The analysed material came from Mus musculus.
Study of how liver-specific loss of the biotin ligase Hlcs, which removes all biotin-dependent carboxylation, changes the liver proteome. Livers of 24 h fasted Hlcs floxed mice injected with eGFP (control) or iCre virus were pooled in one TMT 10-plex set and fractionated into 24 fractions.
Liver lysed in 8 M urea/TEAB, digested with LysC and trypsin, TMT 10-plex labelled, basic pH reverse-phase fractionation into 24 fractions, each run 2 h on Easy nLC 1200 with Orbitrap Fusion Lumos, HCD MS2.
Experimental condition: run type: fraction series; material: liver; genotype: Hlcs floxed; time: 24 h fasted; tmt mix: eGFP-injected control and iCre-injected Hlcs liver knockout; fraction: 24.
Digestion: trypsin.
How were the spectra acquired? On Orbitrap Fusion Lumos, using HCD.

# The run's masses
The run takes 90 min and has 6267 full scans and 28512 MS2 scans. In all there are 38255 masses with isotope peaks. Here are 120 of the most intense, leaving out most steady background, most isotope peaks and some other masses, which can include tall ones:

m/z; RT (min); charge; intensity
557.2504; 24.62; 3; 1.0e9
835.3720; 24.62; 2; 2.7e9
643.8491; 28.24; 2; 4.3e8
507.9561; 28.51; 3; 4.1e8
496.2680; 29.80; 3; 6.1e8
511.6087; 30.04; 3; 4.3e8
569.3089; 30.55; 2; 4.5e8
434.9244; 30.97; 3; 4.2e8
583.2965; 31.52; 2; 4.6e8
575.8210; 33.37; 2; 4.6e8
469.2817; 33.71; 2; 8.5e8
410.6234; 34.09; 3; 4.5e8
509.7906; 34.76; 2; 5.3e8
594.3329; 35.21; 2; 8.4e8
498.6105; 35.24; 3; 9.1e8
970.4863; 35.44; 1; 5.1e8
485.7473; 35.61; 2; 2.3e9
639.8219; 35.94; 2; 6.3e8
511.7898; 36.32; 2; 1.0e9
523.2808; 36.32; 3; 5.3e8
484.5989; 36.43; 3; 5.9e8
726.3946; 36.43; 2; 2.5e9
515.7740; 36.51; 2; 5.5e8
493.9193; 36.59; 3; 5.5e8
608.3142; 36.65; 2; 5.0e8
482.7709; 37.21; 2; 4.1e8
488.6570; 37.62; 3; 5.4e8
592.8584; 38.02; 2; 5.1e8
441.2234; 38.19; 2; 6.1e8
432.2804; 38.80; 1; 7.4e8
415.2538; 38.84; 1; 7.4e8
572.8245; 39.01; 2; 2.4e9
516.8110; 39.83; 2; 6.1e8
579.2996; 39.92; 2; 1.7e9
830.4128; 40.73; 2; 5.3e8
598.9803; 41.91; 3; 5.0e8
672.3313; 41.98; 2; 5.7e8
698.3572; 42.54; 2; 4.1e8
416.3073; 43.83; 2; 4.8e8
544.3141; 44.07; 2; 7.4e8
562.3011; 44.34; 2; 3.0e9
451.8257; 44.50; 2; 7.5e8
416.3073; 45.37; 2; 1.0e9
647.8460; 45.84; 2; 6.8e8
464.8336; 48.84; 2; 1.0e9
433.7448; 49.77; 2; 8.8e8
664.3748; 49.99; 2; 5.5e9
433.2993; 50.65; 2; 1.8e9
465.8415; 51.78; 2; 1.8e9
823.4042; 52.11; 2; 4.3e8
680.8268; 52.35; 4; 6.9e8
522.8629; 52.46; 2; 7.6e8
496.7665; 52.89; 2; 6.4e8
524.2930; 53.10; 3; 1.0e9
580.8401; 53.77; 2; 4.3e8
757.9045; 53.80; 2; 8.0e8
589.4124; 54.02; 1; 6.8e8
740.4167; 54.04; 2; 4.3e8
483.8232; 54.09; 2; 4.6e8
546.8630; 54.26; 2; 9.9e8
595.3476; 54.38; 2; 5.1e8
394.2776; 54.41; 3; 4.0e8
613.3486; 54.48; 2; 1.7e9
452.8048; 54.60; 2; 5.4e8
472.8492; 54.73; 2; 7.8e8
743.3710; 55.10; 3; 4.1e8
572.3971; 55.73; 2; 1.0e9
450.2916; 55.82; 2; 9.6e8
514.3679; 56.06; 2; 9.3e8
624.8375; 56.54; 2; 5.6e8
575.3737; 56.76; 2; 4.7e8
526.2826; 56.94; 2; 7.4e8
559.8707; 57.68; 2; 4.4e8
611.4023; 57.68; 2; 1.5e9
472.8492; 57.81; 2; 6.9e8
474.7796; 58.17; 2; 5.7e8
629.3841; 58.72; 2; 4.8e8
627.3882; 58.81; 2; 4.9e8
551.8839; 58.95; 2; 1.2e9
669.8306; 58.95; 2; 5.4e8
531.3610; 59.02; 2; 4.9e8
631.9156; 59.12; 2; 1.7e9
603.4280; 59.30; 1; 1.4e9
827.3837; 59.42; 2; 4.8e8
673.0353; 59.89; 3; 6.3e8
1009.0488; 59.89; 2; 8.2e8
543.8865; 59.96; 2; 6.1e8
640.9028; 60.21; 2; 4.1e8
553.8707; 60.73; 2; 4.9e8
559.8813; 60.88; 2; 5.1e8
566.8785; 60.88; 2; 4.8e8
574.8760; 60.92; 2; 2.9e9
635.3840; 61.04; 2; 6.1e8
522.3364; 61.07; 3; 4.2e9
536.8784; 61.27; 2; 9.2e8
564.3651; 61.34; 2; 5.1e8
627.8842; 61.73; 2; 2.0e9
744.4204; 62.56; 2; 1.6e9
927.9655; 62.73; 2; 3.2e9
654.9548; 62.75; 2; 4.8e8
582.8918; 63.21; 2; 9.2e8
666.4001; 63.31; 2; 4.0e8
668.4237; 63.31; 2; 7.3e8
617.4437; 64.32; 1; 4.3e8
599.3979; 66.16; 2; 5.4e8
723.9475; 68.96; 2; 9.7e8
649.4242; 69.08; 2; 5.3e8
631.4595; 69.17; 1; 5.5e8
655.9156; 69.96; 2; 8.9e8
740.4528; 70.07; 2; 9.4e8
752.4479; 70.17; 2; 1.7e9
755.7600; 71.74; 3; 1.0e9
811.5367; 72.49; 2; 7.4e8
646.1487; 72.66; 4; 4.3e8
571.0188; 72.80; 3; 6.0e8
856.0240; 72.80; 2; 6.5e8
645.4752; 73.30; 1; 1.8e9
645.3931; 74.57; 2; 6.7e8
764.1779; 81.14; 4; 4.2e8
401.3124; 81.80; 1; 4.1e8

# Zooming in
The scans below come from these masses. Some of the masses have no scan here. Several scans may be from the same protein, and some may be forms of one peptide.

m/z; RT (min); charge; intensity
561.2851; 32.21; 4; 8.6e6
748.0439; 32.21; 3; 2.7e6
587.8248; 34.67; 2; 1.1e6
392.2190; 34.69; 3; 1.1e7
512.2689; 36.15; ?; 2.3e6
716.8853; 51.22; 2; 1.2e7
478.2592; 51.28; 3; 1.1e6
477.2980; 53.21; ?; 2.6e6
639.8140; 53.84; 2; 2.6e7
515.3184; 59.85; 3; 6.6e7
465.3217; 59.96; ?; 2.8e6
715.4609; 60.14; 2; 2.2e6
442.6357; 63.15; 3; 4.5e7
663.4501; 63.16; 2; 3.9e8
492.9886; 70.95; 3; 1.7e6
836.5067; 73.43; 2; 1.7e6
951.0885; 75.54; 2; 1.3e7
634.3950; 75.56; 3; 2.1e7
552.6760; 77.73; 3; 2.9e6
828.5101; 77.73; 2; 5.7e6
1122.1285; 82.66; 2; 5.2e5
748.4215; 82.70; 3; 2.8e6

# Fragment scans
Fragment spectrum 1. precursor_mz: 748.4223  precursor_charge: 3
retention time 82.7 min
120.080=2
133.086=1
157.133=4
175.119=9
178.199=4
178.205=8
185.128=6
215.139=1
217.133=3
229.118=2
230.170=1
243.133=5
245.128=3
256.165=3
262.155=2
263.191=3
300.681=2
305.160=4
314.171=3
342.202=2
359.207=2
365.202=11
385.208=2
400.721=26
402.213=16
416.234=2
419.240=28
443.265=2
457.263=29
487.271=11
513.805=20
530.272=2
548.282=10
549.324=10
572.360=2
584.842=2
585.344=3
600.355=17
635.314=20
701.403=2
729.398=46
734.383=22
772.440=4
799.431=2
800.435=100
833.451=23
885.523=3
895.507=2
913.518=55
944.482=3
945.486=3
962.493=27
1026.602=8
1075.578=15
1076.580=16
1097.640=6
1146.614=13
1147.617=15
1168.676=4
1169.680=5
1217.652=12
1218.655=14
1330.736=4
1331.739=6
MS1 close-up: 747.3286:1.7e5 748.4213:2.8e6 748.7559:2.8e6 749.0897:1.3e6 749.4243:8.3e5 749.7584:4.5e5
Annotated peaks: 175.12 is y1 | 419.24 is y3 | 548.28 is y4 | 635.31 is y5 | 734.38 is y6 | 833.45 is y7 | 962.49 is y8 | 1075.58 is y9 | 1146.61 is y10 | 1217.65 is y11 | 1330.74 is y12 | 416.23 is b2 | 487.27 is b3 | 600.36 is b4 | 729.40 is b5 | 800.44 is b6 | 913.52 is b7 | 1026.60 is b8 | 1097.64 is b9 | 1168.68 is b10 | 305.16 is y2-NH3 | 402.21 is y3-NH3 | 530.27 is y4-H2O | 944.48 is y8-H2O | 895.51 is b7-H2O | 572.36 is a4 | 701.40 is a5 | 772.44 is a6 | 885.52 is a7 | 157.13 is internal AI-CO | 185.13 is internal AI | 215.14 is internal IE-CO | 217.13 is internal PF-CO | 229.12 is internal EV | 243.13 is internal IE | 245.13 is internal PF | 256.17 is internal LAA | 314.17 is internal EAI | 342.20 is internal LEV | 385.21 is internal AIEA | 120.08 is imm. F | 230.17 is whole tag | 945.49 is y8-H2O isotope | 1076.58 is y9 isotope | 1147.62 is y10 isotope | 1169.68 is b10 isotope | 1218.66 is y11 isotope | 1331.74 is y12 isotope
ID: [TMT6plex]-GEAIEAILAALEVVSEPFR
Match confidence: high

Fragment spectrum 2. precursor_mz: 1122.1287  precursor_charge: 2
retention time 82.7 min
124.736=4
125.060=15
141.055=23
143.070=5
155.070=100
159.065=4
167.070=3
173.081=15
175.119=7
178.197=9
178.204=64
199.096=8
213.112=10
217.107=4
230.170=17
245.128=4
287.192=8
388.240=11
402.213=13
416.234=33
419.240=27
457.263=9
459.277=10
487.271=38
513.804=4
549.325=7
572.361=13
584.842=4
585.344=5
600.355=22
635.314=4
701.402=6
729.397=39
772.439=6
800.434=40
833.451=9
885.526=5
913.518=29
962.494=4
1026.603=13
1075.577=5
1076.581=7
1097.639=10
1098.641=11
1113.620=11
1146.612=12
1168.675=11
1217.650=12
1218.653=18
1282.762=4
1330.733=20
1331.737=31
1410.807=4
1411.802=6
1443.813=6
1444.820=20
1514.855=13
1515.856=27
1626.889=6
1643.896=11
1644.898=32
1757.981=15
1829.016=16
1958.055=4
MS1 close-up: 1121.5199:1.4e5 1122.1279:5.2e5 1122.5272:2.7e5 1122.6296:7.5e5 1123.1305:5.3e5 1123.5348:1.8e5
Same neutral mass as scan 1, in a different charge state and at about the same time. Shared peaks include that scan's y3, y5, y7, y8, y9, y10, y11 and y12.
Annotated peaks: 175.12 is y1 | 419.24 is y3 | 635.31 is y5 | 833.45 is y7 | 962.49 is y8 | 1075.58 is y9 | 1146.61 is y10 | 1217.65 is y11 | 1330.73 is y12 | 1443.81 is y13 | 1514.86 is y14 | 1643.90 is y15 | 287.19 is b1 | 416.23 is b2 | 487.27 is b3 | 600.36 is b4 | 729.40 is b5 | 800.43 is b6 | 913.52 is b7 | 1026.60 is b8 | 1097.64 is b9 | 1168.68 is b10 | 1410.81 is b12 | 402.21 is y3-NH3 | 388.24 is a2 | 459.28 is a3 | 572.36 is a4 | 701.40 is a5 | 772.44 is a6 | 885.53 is a7 | 1113.62 is p-NH3++ | 245.13 is internal PF | 230.17 is whole tag | 1098.64 is b9 isotope | 1331.74 is y12 isotope | 1411.80 is b12 isotope
ID: [TMT6plex]-GEAIEAILAALEVVSEPFR
Match confidence: high

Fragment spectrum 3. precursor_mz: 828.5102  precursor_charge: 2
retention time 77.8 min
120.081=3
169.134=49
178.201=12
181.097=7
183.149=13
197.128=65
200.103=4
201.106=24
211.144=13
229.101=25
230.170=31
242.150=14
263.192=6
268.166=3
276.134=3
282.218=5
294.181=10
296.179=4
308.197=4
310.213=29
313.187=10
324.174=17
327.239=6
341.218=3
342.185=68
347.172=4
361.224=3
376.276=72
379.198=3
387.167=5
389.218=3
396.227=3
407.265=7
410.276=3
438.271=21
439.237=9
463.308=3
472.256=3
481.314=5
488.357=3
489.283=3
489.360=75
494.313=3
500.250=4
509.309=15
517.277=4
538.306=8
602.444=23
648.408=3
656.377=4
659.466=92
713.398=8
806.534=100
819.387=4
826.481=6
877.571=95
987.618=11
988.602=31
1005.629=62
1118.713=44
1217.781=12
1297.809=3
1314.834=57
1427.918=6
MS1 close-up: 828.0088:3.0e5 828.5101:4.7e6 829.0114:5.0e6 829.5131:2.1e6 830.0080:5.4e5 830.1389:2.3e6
Annotated peaks: 376.28 is y1 | 489.36 is y2 | 602.44 is y3 | 659.47 is y4 | 806.53 is y5 | 877.57 is y6 | 1005.63 is y7 | 1118.71 is y8 | 1217.78 is y9 | 1314.83 is y10 | 1427.92 is y11 | 229.10 is b2 | 342.19 is b3 | 439.24 is b4 | 538.31 is b5 | 988.60 is y7-NH3 | 1297.81 is y10-NH3 | 324.17 is b3-H2O | 201.11 is a2 | 169.13 is internal PV-CO | 183.15 is internal PI-CO | 197.13 is internal PV | 200.10 is internal QA | 211.14 is internal PI | 242.15 is internal IQ | 276.13 is internal AFG | 308.20 is internal PIP | 310.21 is internal IPV | 313.19 is internal IQA | 341.22 is internal VIQ | 347.17 is internal QAF | 389.22 is internal AFGI | 407.27 is internal PIPV | 438.27 is internal PVIQ | 509.31 is internal PVIQA | 648.41 is internal PIPVIQ | 656.38 is internal PVIQAF | 120.08 is imm. F | 230.17 is whole tag
ID: MPIPVIQAFGILK[TMT6plex]
Match confidence: high

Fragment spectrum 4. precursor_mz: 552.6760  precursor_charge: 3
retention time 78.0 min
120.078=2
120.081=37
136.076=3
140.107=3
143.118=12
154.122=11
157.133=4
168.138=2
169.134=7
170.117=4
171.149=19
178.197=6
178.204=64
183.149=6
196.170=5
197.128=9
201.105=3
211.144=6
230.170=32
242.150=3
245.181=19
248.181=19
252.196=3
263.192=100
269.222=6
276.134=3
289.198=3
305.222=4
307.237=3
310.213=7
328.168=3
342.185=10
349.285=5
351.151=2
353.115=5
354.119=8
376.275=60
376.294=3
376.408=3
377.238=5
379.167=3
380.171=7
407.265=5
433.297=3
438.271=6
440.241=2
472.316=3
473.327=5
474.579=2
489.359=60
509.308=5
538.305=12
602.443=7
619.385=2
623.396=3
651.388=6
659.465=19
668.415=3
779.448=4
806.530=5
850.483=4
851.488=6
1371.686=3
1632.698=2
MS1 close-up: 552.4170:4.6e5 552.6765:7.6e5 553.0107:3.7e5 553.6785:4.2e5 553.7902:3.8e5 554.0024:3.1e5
Same neutral mass as scan 3, at another charge and at about the same time. The peaks in common include that scan's b3, b5, y1, y2, y3, y4 and y5.
Annotated peaks: 376.28 is y1 | 489.36 is y2 | 245.18 is y2++ | 602.44 is y3 | 659.47 is y4 | 806.53 is y5 | 342.19 is b3 | 538.31 is b5 | 651.39 is b6 | 779.45 is b7 | 850.48 is b8 | 201.11 is a2 | 623.40 is a6 | 276.13 is internal AFG | 310.21 is internal IPV | 407.27 is internal PIPV | 438.27 is internal PVIQ | 509.31 is internal PVIQA | 120.08 is imm. F | 230.17 is whole tag
ID: MPIPVIQAFGILK[TMT6plex]
Match confidence: high

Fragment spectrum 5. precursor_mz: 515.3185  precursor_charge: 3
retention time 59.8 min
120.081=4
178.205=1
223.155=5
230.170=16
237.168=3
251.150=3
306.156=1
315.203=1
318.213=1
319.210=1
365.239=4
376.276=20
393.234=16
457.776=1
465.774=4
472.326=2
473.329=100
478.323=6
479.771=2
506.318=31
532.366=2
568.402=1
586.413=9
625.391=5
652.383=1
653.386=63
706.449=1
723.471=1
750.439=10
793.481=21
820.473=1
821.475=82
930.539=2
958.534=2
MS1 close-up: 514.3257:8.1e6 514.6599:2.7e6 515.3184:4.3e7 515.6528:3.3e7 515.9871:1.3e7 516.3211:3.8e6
Annotated peaks: 376.28 is y1 | 473.33 is y2 | 237.17 is y2++ | 586.41 is y3 | 723.47 is y4 | 393.23 is b1 | 506.32 is b2 | 653.39 is b3 | 750.44 is b4 | 821.48 is b5 | 958.53 is b6 | 479.77 is b6++ | 568.40 is y3-H2O | 706.45 is y4-NH3 | 365.24 is a1 | 478.32 is a2 | 625.39 is a3 | 793.48 is a5 | 930.54 is a6 | 223.16 is internal HL-CO | 251.15 is internal HL | 306.16 is internal PAH | 120.08 is imm. F | 230.17 is whole tag
ID: [TMT6plex]-YIFPAHLPK[TMT6plex]
Match confidence: fairly high

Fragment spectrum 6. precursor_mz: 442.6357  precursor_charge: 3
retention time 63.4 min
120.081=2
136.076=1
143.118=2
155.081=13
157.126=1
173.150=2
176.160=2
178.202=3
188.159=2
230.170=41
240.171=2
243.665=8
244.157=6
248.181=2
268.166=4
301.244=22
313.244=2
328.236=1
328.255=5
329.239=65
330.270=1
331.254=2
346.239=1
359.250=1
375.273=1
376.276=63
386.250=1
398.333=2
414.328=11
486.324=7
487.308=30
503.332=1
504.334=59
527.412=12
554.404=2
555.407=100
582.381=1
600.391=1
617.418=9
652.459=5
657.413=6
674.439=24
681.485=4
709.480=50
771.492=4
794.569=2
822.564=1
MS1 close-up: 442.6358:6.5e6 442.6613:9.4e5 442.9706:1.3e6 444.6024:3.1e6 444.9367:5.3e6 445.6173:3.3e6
Annotated peaks: 376.28 is y1 | 504.33 is y2 | 617.42 is y3 | 674.44 is y4 | 771.49 is y5 | 386.25 is y5++ | 329.24 is b1 | 555.41 is b3 | 652.46 is b4 | 709.48 is b5 | 822.56 is b6 | 359.25 is y1-NH3 | 486.32 is y2-H2O | 487.31 is y2-NH3 | 244.16 is y2-NH3++ | 600.39 is y3-NH3 | 657.41 is y4-NH3 | 301.24 is a1 | 414.33 is a2 | 527.41 is a3 | 681.49 is a5 | 794.57 is a6 | 155.08 is internal PG | 268.17 is internal LPG | 230.17 is whole tag
ID: [TMT6plex]-VLLPGLQK[TMT6plex]
Match confidence: high

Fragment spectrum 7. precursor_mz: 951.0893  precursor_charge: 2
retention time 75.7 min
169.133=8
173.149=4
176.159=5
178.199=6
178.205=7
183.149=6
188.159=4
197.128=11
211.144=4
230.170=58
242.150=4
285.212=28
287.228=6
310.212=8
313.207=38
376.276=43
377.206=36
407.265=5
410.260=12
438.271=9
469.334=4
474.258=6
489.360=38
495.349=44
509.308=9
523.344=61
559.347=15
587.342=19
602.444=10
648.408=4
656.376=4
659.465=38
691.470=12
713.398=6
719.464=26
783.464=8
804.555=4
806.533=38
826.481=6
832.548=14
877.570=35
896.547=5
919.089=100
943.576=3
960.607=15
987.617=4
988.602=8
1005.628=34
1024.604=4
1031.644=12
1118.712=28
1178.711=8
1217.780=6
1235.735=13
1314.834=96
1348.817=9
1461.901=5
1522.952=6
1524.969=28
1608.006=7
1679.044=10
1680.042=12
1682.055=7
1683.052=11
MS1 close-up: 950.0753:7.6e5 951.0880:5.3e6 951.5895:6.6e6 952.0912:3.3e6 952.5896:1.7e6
Relative to scan 4, this peptide measures about 245.16 Da heavier. The peaks in common include scan 4's y1, y2, y3, y4 and y5. Shifted by that mass: scan 4's b3 to 587.34, b5 to 783.46, b6 to 896.55, b7 to 1024.60.
Annotated peaks: 376.28 is y1 | 489.36 is y2 | 602.44 is y3 | 659.47 is y4 | 806.53 is y5 | 877.57 is y6 | 1005.63 is y7 | 1118.71 is y8 | 1217.78 is y9 | 1314.83 is y10 | 1524.97 is y12 | 377.21 is b1 | 474.26 is b2 | 587.34 is b3 | 783.46 is b5 | 896.55 is b6 | 1024.60 is b7 | 988.60 is y7-NH3 | 410.26 is b2-CH4SO | 523.34 is b3-CH4SO | 719.46 is b5-CH4SO | 832.55 is b6-CH4SO | 960.61 is b7-CH4SO | 1031.64 is b8-CH4SO | 1178.71 is b9-CH4SO | 1235.74 is b10-CH4SO | 1348.82 is b11-CH4SO | 1461.90 is b12-CH4SO | 559.35 is a3 | 919.09 is p-CH4SO++ | 169.13 is internal PV-CO | 183.15 is internal PI-CO | 197.13 is internal PV | 211.14 is internal PI | 242.15 is internal IQ | 310.21 is internal IPV | 407.27 is internal PIPV | 438.27 is internal PVIQ | 509.31 is internal PVIQA | 648.41 is internal PIPVIQ | 656.38 is internal PVIQAF | 230.17 is whole tag
ID: [TMT6plex]-M[Oxidation]PIPVIQAFGILK[TMT6plex]
Match confidence: high

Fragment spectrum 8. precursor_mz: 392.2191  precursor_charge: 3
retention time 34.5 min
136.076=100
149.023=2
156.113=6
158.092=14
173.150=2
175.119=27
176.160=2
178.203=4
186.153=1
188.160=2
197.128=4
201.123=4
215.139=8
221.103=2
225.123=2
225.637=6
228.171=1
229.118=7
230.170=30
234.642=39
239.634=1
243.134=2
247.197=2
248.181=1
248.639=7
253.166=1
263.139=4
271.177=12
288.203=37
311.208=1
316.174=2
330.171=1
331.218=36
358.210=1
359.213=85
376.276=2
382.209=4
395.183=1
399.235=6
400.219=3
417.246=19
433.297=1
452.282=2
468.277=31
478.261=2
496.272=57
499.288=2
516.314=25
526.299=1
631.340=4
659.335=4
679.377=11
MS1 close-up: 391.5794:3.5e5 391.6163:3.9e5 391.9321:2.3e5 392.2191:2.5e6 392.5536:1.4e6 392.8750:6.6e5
Annotated peaks: 175.12 is y1 | 288.20 is y2 | 417.25 is y3 | 516.31 is y4 | 679.38 is y5 | 359.21 is b1 | 496.27 is b2 | 248.64 is b2++ | 659.34 is b3 | 330.17 is b3++ | 158.09 is y1-NH3 | 271.18 is y2-NH3 | 399.24 is y3-H2O | 400.22 is y3-NH3 | 499.29 is y4-NH3 | 478.26 is b2-H2O | 239.63 is b2-H2O++ | 331.22 is a1 | 468.28 is a2 | 631.34 is a3 | 201.12 is internal VE-CO | 215.14 is internal EL-CO | 225.12 is internal EL-H2O | 229.12 is internal VE | 243.13 is internal EL | 263.14 is internal YV | 136.08 is imm. Y | 230.17 is whole tag
ID: [TMT6plex]-EHYVELR
Match confidence: high

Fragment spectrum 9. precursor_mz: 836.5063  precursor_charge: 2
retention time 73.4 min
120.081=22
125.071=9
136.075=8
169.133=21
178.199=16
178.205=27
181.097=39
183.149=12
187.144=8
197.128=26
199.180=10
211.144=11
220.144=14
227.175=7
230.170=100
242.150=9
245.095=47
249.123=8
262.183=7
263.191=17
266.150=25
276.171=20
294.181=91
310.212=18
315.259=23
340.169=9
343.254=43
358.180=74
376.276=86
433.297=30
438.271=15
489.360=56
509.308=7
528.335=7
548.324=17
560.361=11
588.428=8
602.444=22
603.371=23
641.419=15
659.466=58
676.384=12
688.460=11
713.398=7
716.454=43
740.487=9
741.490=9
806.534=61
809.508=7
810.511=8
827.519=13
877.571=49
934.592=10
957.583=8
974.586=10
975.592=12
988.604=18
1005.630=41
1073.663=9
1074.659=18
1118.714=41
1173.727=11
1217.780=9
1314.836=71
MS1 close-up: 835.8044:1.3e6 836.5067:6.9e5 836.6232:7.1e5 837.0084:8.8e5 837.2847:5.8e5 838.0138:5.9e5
Relative to scan 7, the neutral mass is about 229.17 Da lighter. The peaks in common include that scan's y3, y4, y5, y6, y7, y8, y9 and y10. Moved by the same mass: that scan's b2 to 245.10, b3 to 358.18.
Annotated peaks: 376.28 is y1 | 489.36 is y2 | 602.44 is y3 | 659.47 is y4 | 806.53 is y5 | 877.57 is y6 | 1005.63 is y7 | 1118.71 is y8 | 1217.78 is y9 | 1314.84 is y10 | 245.10 is b2 | 358.18 is b3 | 988.60 is y7-NH3 | 181.10 is b2-CH4SO | 294.18 is b3-CH4SO | 340.17 is b3-H2O | 169.13 is internal PV-CO | 183.15 is internal PI-CO | 197.13 is internal PV | 199.18 is internal IL-CO | 211.14 is internal PI | 227.18 is internal IL | 242.15 is internal IQ | 310.21 is internal IPV | 438.27 is internal PVIQ | 509.31 is internal PVIQA | 120.08 is imm. F | 230.17 is whole tag
ID: M[Oxidation]PIPVIQAFGILK[TMT6plex]
Match confidence: fairly high

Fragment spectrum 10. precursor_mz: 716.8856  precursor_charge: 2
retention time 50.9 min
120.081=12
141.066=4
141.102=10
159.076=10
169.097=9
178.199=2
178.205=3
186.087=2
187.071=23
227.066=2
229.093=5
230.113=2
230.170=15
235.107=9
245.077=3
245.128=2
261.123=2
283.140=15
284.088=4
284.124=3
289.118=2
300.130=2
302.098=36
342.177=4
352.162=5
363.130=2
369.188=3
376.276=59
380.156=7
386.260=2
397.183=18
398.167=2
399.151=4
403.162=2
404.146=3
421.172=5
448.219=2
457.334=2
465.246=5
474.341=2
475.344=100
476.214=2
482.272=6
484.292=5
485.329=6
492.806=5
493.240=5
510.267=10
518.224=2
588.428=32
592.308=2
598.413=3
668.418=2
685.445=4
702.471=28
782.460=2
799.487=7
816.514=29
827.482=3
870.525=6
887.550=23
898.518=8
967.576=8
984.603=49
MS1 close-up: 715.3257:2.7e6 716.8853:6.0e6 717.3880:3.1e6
Annotated peaks: 376.28 is y1 | 475.34 is y2 | 588.43 is y3 | 702.47 is y4 | 816.51 is y5 | 887.55 is y6 | 984.60 is y7 | 492.81 is y7++ | 187.07 is b2 | 302.10 is b3 | 457.33 is y2-H2O | 685.45 is y4-NH3 | 799.49 is y5-NH3 | 870.53 is y6-NH3 | 967.58 is y7-NH3 | 484.29 is y7-NH3++ | 284.09 is b3-H2O | 159.08 is a2 | 141.10 is internal PA-CO | 169.10 is internal PA | 186.09 is internal AN | 227.07 is internal ED-H2O | 229.09 is internal NN | 245.08 is internal ED | 245.13 is internal FP | 283.14 is internal PAN | 300.13 is internal ANN | 342.18 is internal NNI | 397.18 is internal PANN | 510.27 is internal PANNI | 120.08 is imm. F | 230.17 is whole tag
ID: GEDFPANNIVK[TMT6plex]
Match confidence: high

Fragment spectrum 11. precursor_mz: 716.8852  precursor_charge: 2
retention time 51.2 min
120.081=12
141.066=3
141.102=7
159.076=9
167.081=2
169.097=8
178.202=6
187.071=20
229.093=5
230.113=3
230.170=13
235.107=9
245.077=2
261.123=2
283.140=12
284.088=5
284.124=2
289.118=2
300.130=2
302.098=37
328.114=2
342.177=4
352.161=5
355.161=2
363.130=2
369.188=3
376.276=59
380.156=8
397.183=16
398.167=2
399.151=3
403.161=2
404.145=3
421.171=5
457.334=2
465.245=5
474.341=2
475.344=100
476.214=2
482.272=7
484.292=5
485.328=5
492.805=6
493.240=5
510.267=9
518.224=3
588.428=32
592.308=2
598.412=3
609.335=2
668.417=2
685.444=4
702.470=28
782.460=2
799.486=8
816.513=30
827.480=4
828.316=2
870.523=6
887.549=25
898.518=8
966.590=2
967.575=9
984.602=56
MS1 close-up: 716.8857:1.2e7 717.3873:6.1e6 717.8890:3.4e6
The same precursor as scan 10 and at about the same time. Shared peaks include scan 10's y1, y2, y3, y4, y5, y6, y7 and y7++.
Annotated peaks: 376.28 is y1 | 475.34 is y2 | 588.43 is y3 | 702.47 is y4 | 816.51 is y5 | 887.55 is y6 | 984.60 is y7 | 492.81 is y7++ | 187.07 is b2 | 302.10 is b3 | 457.33 is y2-H2O | 685.44 is y4-NH3 | 799.49 is y5-NH3 | 870.52 is y6-NH3 | 967.58 is y7-NH3 | 484.29 is y7-NH3++ | 284.09 is b3-H2O | 828.32 is b8-NH3 | 159.08 is a2 | 141.10 is internal PA-CO | 169.10 is internal PA | 229.09 is internal NN | 245.08 is internal ED | 283.14 is internal PAN | 300.13 is internal ANN | 342.18 is internal NNI | 397.18 is internal PANN | 510.27 is internal PANNI | 609.34 is internal PANNIV | 120.08 is imm. F | 230.17 is whole tag
ID: GEDFPANNIVK[TMT6plex]
Match confidence: high

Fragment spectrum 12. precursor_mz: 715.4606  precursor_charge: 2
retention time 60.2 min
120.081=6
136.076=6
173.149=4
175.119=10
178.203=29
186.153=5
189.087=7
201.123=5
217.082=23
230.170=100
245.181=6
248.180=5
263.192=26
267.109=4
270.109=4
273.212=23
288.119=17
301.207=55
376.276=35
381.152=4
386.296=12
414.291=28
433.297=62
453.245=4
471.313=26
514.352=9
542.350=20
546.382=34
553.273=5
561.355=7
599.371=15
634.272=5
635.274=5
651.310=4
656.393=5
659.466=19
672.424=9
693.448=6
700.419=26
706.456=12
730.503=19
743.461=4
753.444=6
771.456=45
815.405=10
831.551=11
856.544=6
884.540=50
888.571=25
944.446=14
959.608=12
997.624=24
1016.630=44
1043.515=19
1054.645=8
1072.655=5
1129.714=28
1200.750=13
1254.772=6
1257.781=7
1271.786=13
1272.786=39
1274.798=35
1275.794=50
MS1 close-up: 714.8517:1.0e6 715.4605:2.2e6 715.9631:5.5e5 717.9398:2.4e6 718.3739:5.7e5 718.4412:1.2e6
Annotated peaks: 376.28 is y1 | 433.30 is y2 | 546.38 is y3 | 659.47 is y4 | 730.50 is y5 | 700.42 is b4 | 771.46 is b5 | 884.54 is b6 | 997.62 is b7 | 1054.65 is b8 | 753.44 is b5-H2O | 672.42 is a4 | 743.46 is a5 | 856.54 is a6 | 706.46 is p-H2O++ | 230.17 is whole tag
ID: ENK[TMT6plex]VAIIGK[TMT6plex]
Match confidence: high

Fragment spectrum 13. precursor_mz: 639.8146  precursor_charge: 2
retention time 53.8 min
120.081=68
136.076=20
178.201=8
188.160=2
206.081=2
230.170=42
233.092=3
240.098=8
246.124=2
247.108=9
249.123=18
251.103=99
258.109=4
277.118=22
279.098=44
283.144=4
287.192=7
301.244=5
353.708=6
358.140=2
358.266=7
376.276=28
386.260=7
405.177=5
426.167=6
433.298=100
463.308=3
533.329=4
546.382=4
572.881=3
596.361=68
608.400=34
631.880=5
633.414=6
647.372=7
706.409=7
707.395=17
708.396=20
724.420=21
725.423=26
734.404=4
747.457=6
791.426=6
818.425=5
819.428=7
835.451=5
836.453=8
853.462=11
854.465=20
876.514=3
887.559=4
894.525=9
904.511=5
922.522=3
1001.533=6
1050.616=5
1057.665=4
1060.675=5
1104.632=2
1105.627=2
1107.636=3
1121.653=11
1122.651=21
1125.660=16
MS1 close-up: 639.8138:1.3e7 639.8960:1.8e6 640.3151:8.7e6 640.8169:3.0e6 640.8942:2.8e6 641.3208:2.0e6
Annotated peaks: 376.28 is y1 | 433.30 is y2 | 596.36 is y3 | 724.42 is y4 | 853.46 is y5 | 279.10 is b2 | 426.17 is b3 | 358.27 is y1-H2O | 706.41 is y4-H2O | 707.40 is y4-NH3 | 835.45 is y5-H2O | 251.10 is a2 | 240.10 is internal EQ-H2O | 249.12 is internal FE-CO | 258.11 is internal EQ | 277.12 is internal FE | 405.18 is internal FEQ | 120.08 is imm. F | 136.08 is imm. Y | 230.17 is whole tag
ID: DYFEQYGK[TMT6plex]
Match confidence: high

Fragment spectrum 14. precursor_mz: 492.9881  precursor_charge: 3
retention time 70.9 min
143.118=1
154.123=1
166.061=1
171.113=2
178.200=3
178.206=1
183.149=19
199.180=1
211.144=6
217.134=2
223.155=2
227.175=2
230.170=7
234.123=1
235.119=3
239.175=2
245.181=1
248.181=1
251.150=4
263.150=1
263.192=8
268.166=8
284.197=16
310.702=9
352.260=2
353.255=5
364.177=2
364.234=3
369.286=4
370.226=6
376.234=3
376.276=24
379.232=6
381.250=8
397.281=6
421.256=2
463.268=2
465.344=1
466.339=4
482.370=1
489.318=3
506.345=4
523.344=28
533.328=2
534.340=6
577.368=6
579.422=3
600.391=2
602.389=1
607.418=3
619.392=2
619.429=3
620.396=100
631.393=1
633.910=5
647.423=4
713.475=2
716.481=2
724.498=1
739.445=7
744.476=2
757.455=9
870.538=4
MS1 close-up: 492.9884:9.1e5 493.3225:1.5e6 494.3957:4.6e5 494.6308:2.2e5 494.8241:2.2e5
Annotated peaks: 376.28 is y1 | 523.34 is y2 | 620.40 is y3 | 310.70 is y3++ | 757.46 is y4 | 379.23 is y4++ | 870.54 is y5 | 577.37 is y8++ | 633.91 is y9++ | 211.14 is b2 | 381.25 is b4 | 607.42 is b6 | 602.39 is y3-H2O | 739.45 is y4-H2O | 183.15 is a2 | 353.26 is a4 | 579.42 is a6 | 143.12 is internal LG-CO | 171.11 is internal LG | 199.18 is internal LL-CO | 223.16 is internal LH-CO | 227.18 is internal LL | 235.12 is internal HP | 251.15 is internal LH | 268.17 is internal PLG | 284.20 is internal LGL | 364.23 is internal LLH | 397.28 is internal LGLL | 230.17 is whole tag
ID: LPLGLLLHPFK[TMT6plex]
Match confidence: high

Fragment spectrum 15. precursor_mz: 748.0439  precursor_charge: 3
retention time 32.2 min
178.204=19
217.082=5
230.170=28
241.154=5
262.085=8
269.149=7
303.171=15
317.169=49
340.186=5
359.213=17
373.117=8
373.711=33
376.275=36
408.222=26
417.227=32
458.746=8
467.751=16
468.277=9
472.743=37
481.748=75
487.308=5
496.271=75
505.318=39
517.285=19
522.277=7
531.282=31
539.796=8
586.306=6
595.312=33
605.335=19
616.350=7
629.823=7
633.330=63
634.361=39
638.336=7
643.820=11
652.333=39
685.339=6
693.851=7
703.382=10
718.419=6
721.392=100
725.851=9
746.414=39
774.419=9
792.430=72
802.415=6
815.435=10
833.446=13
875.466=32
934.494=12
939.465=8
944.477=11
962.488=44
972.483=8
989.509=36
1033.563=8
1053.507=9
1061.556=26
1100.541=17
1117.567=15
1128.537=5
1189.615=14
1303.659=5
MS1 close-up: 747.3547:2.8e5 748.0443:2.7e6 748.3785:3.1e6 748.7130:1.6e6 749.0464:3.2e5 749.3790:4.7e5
Annotated peaks: 376.28 is y1 | 505.32 is y2 | 634.36 is y3 | 721.39 is y4 | 792.43 is y5 | 939.47 is y6 | 1053.51 is y7 | 359.21 is b1 | 496.27 is b2 | 633.33 is b3 | 317.17 is b3++ | 746.41 is b4 | 373.71 is b4++ | 833.45 is b5 | 417.23 is b5++ | 962.49 is b6 | 481.75 is b6++ | 1061.56 is b7 | 531.28 is b7++ | 1189.62 is b8 | 595.31 is b8++ | 1303.66 is b9 | 652.33 is b9++ | 725.85 is b10++ | 487.31 is y2-H2O | 616.35 is y3-H2O | 703.38 is y4-H2O | 774.42 is y5-H2O | 875.47 is y6-CH4SO | 989.51 is y7-CH4SO | 1117.57 is y8-CH4SO | 815.44 is b5-H2O | 408.22 is b5-H2O++ | 944.48 is b6-H2O | 472.74 is b6-H2O++ | 522.28 is b7-H2O++ | 586.31 is b8-H2O++ | 643.82 is b9-NH3++ | 468.28 is a2 | 605.34 is a3 | 718.42 is a4 | 934.49 is a6 | 1033.56 is a7 | 217.08 is internal SE | 262.09 is internal NM[Oxidation] | 230.17 is whole tag
ID: [TMT6plex]-EHHLSEVQNM[Oxidation]ASEEK[TMT6plex]
Match confidence: high

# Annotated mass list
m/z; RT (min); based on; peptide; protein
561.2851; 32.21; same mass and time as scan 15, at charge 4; [TMT6plex]-EHHLSEVQNM[Oxidation]ASEEK[TMT6plex]; Idh3b
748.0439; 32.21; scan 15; [TMT6plex]-EHHLSEVQNM[Oxidation]ASEEK[TMT6plex]; Idh3b
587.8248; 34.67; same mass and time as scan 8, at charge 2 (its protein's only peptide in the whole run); [TMT6plex]-EHYVELR; Nme3 (rests on one peptide)
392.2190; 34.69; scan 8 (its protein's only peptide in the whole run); [TMT6plex]-EHYVELR; Nme3 (rests on one peptide)
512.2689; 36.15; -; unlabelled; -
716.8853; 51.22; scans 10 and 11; GEDFPANNIVK[TMT6plex]; Ssr1
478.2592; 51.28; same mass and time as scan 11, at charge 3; GEDFPANNIVK[TMT6plex]; Ssr1
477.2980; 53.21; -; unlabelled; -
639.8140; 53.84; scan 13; DYFEQYGK[TMT6plex]; Hnrnpa1
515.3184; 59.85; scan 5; [TMT6plex]-YIFPAHLPK[TMT6plex]; -
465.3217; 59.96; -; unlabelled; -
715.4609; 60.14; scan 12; ENK[TMT6plex]VAIIGK[TMT6plex]; Idh3b
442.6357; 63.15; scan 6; [TMT6plex]-VLLPGLQK[TMT6plex]; Fh
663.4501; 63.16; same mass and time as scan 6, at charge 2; [TMT6plex]-VLLPGLQK[TMT6plex]; Fh
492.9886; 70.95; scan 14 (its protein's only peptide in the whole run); LPLGLLLHPFK[TMT6plex]; Sec24a (rests on one peptide)
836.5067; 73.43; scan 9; M[Oxidation]PIPVIQAFGILK[TMT6plex]; Fh
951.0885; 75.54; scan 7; [TMT6plex]-M[Oxidation]PIPVIQAFGILK[TMT6plex]; Fh
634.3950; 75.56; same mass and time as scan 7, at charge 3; [TMT6plex]-M[Oxidation]PIPVIQAFGILK[TMT6plex]; Fh
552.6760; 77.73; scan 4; MPIPVIQAFGILK[TMT6plex]; Fh
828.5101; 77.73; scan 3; MPIPVIQAFGILK[TMT6plex]; Fh
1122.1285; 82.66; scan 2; [TMT6plex]-GEAIEAILAALEVVSEPFR; Psmd2
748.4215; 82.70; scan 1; [TMT6plex]-GEAIEAILAALEVVSEPFR; Psmd2

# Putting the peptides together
- Scans 3, 4, 6, 7 and 9: 2 peptides of Fumarate hydratase, mitochondrial (Fh, P97807). These scans cover residues 85-97 and 203-210 of its 507 residues.
- Scans 12 and 15: 2 peptides of Isocitrate dehydrogenase [NAD] subunit, mitochondrial (Idh3b, Q91VA7). These scans cover residues 81-95 and 105-113 of its 384 residues.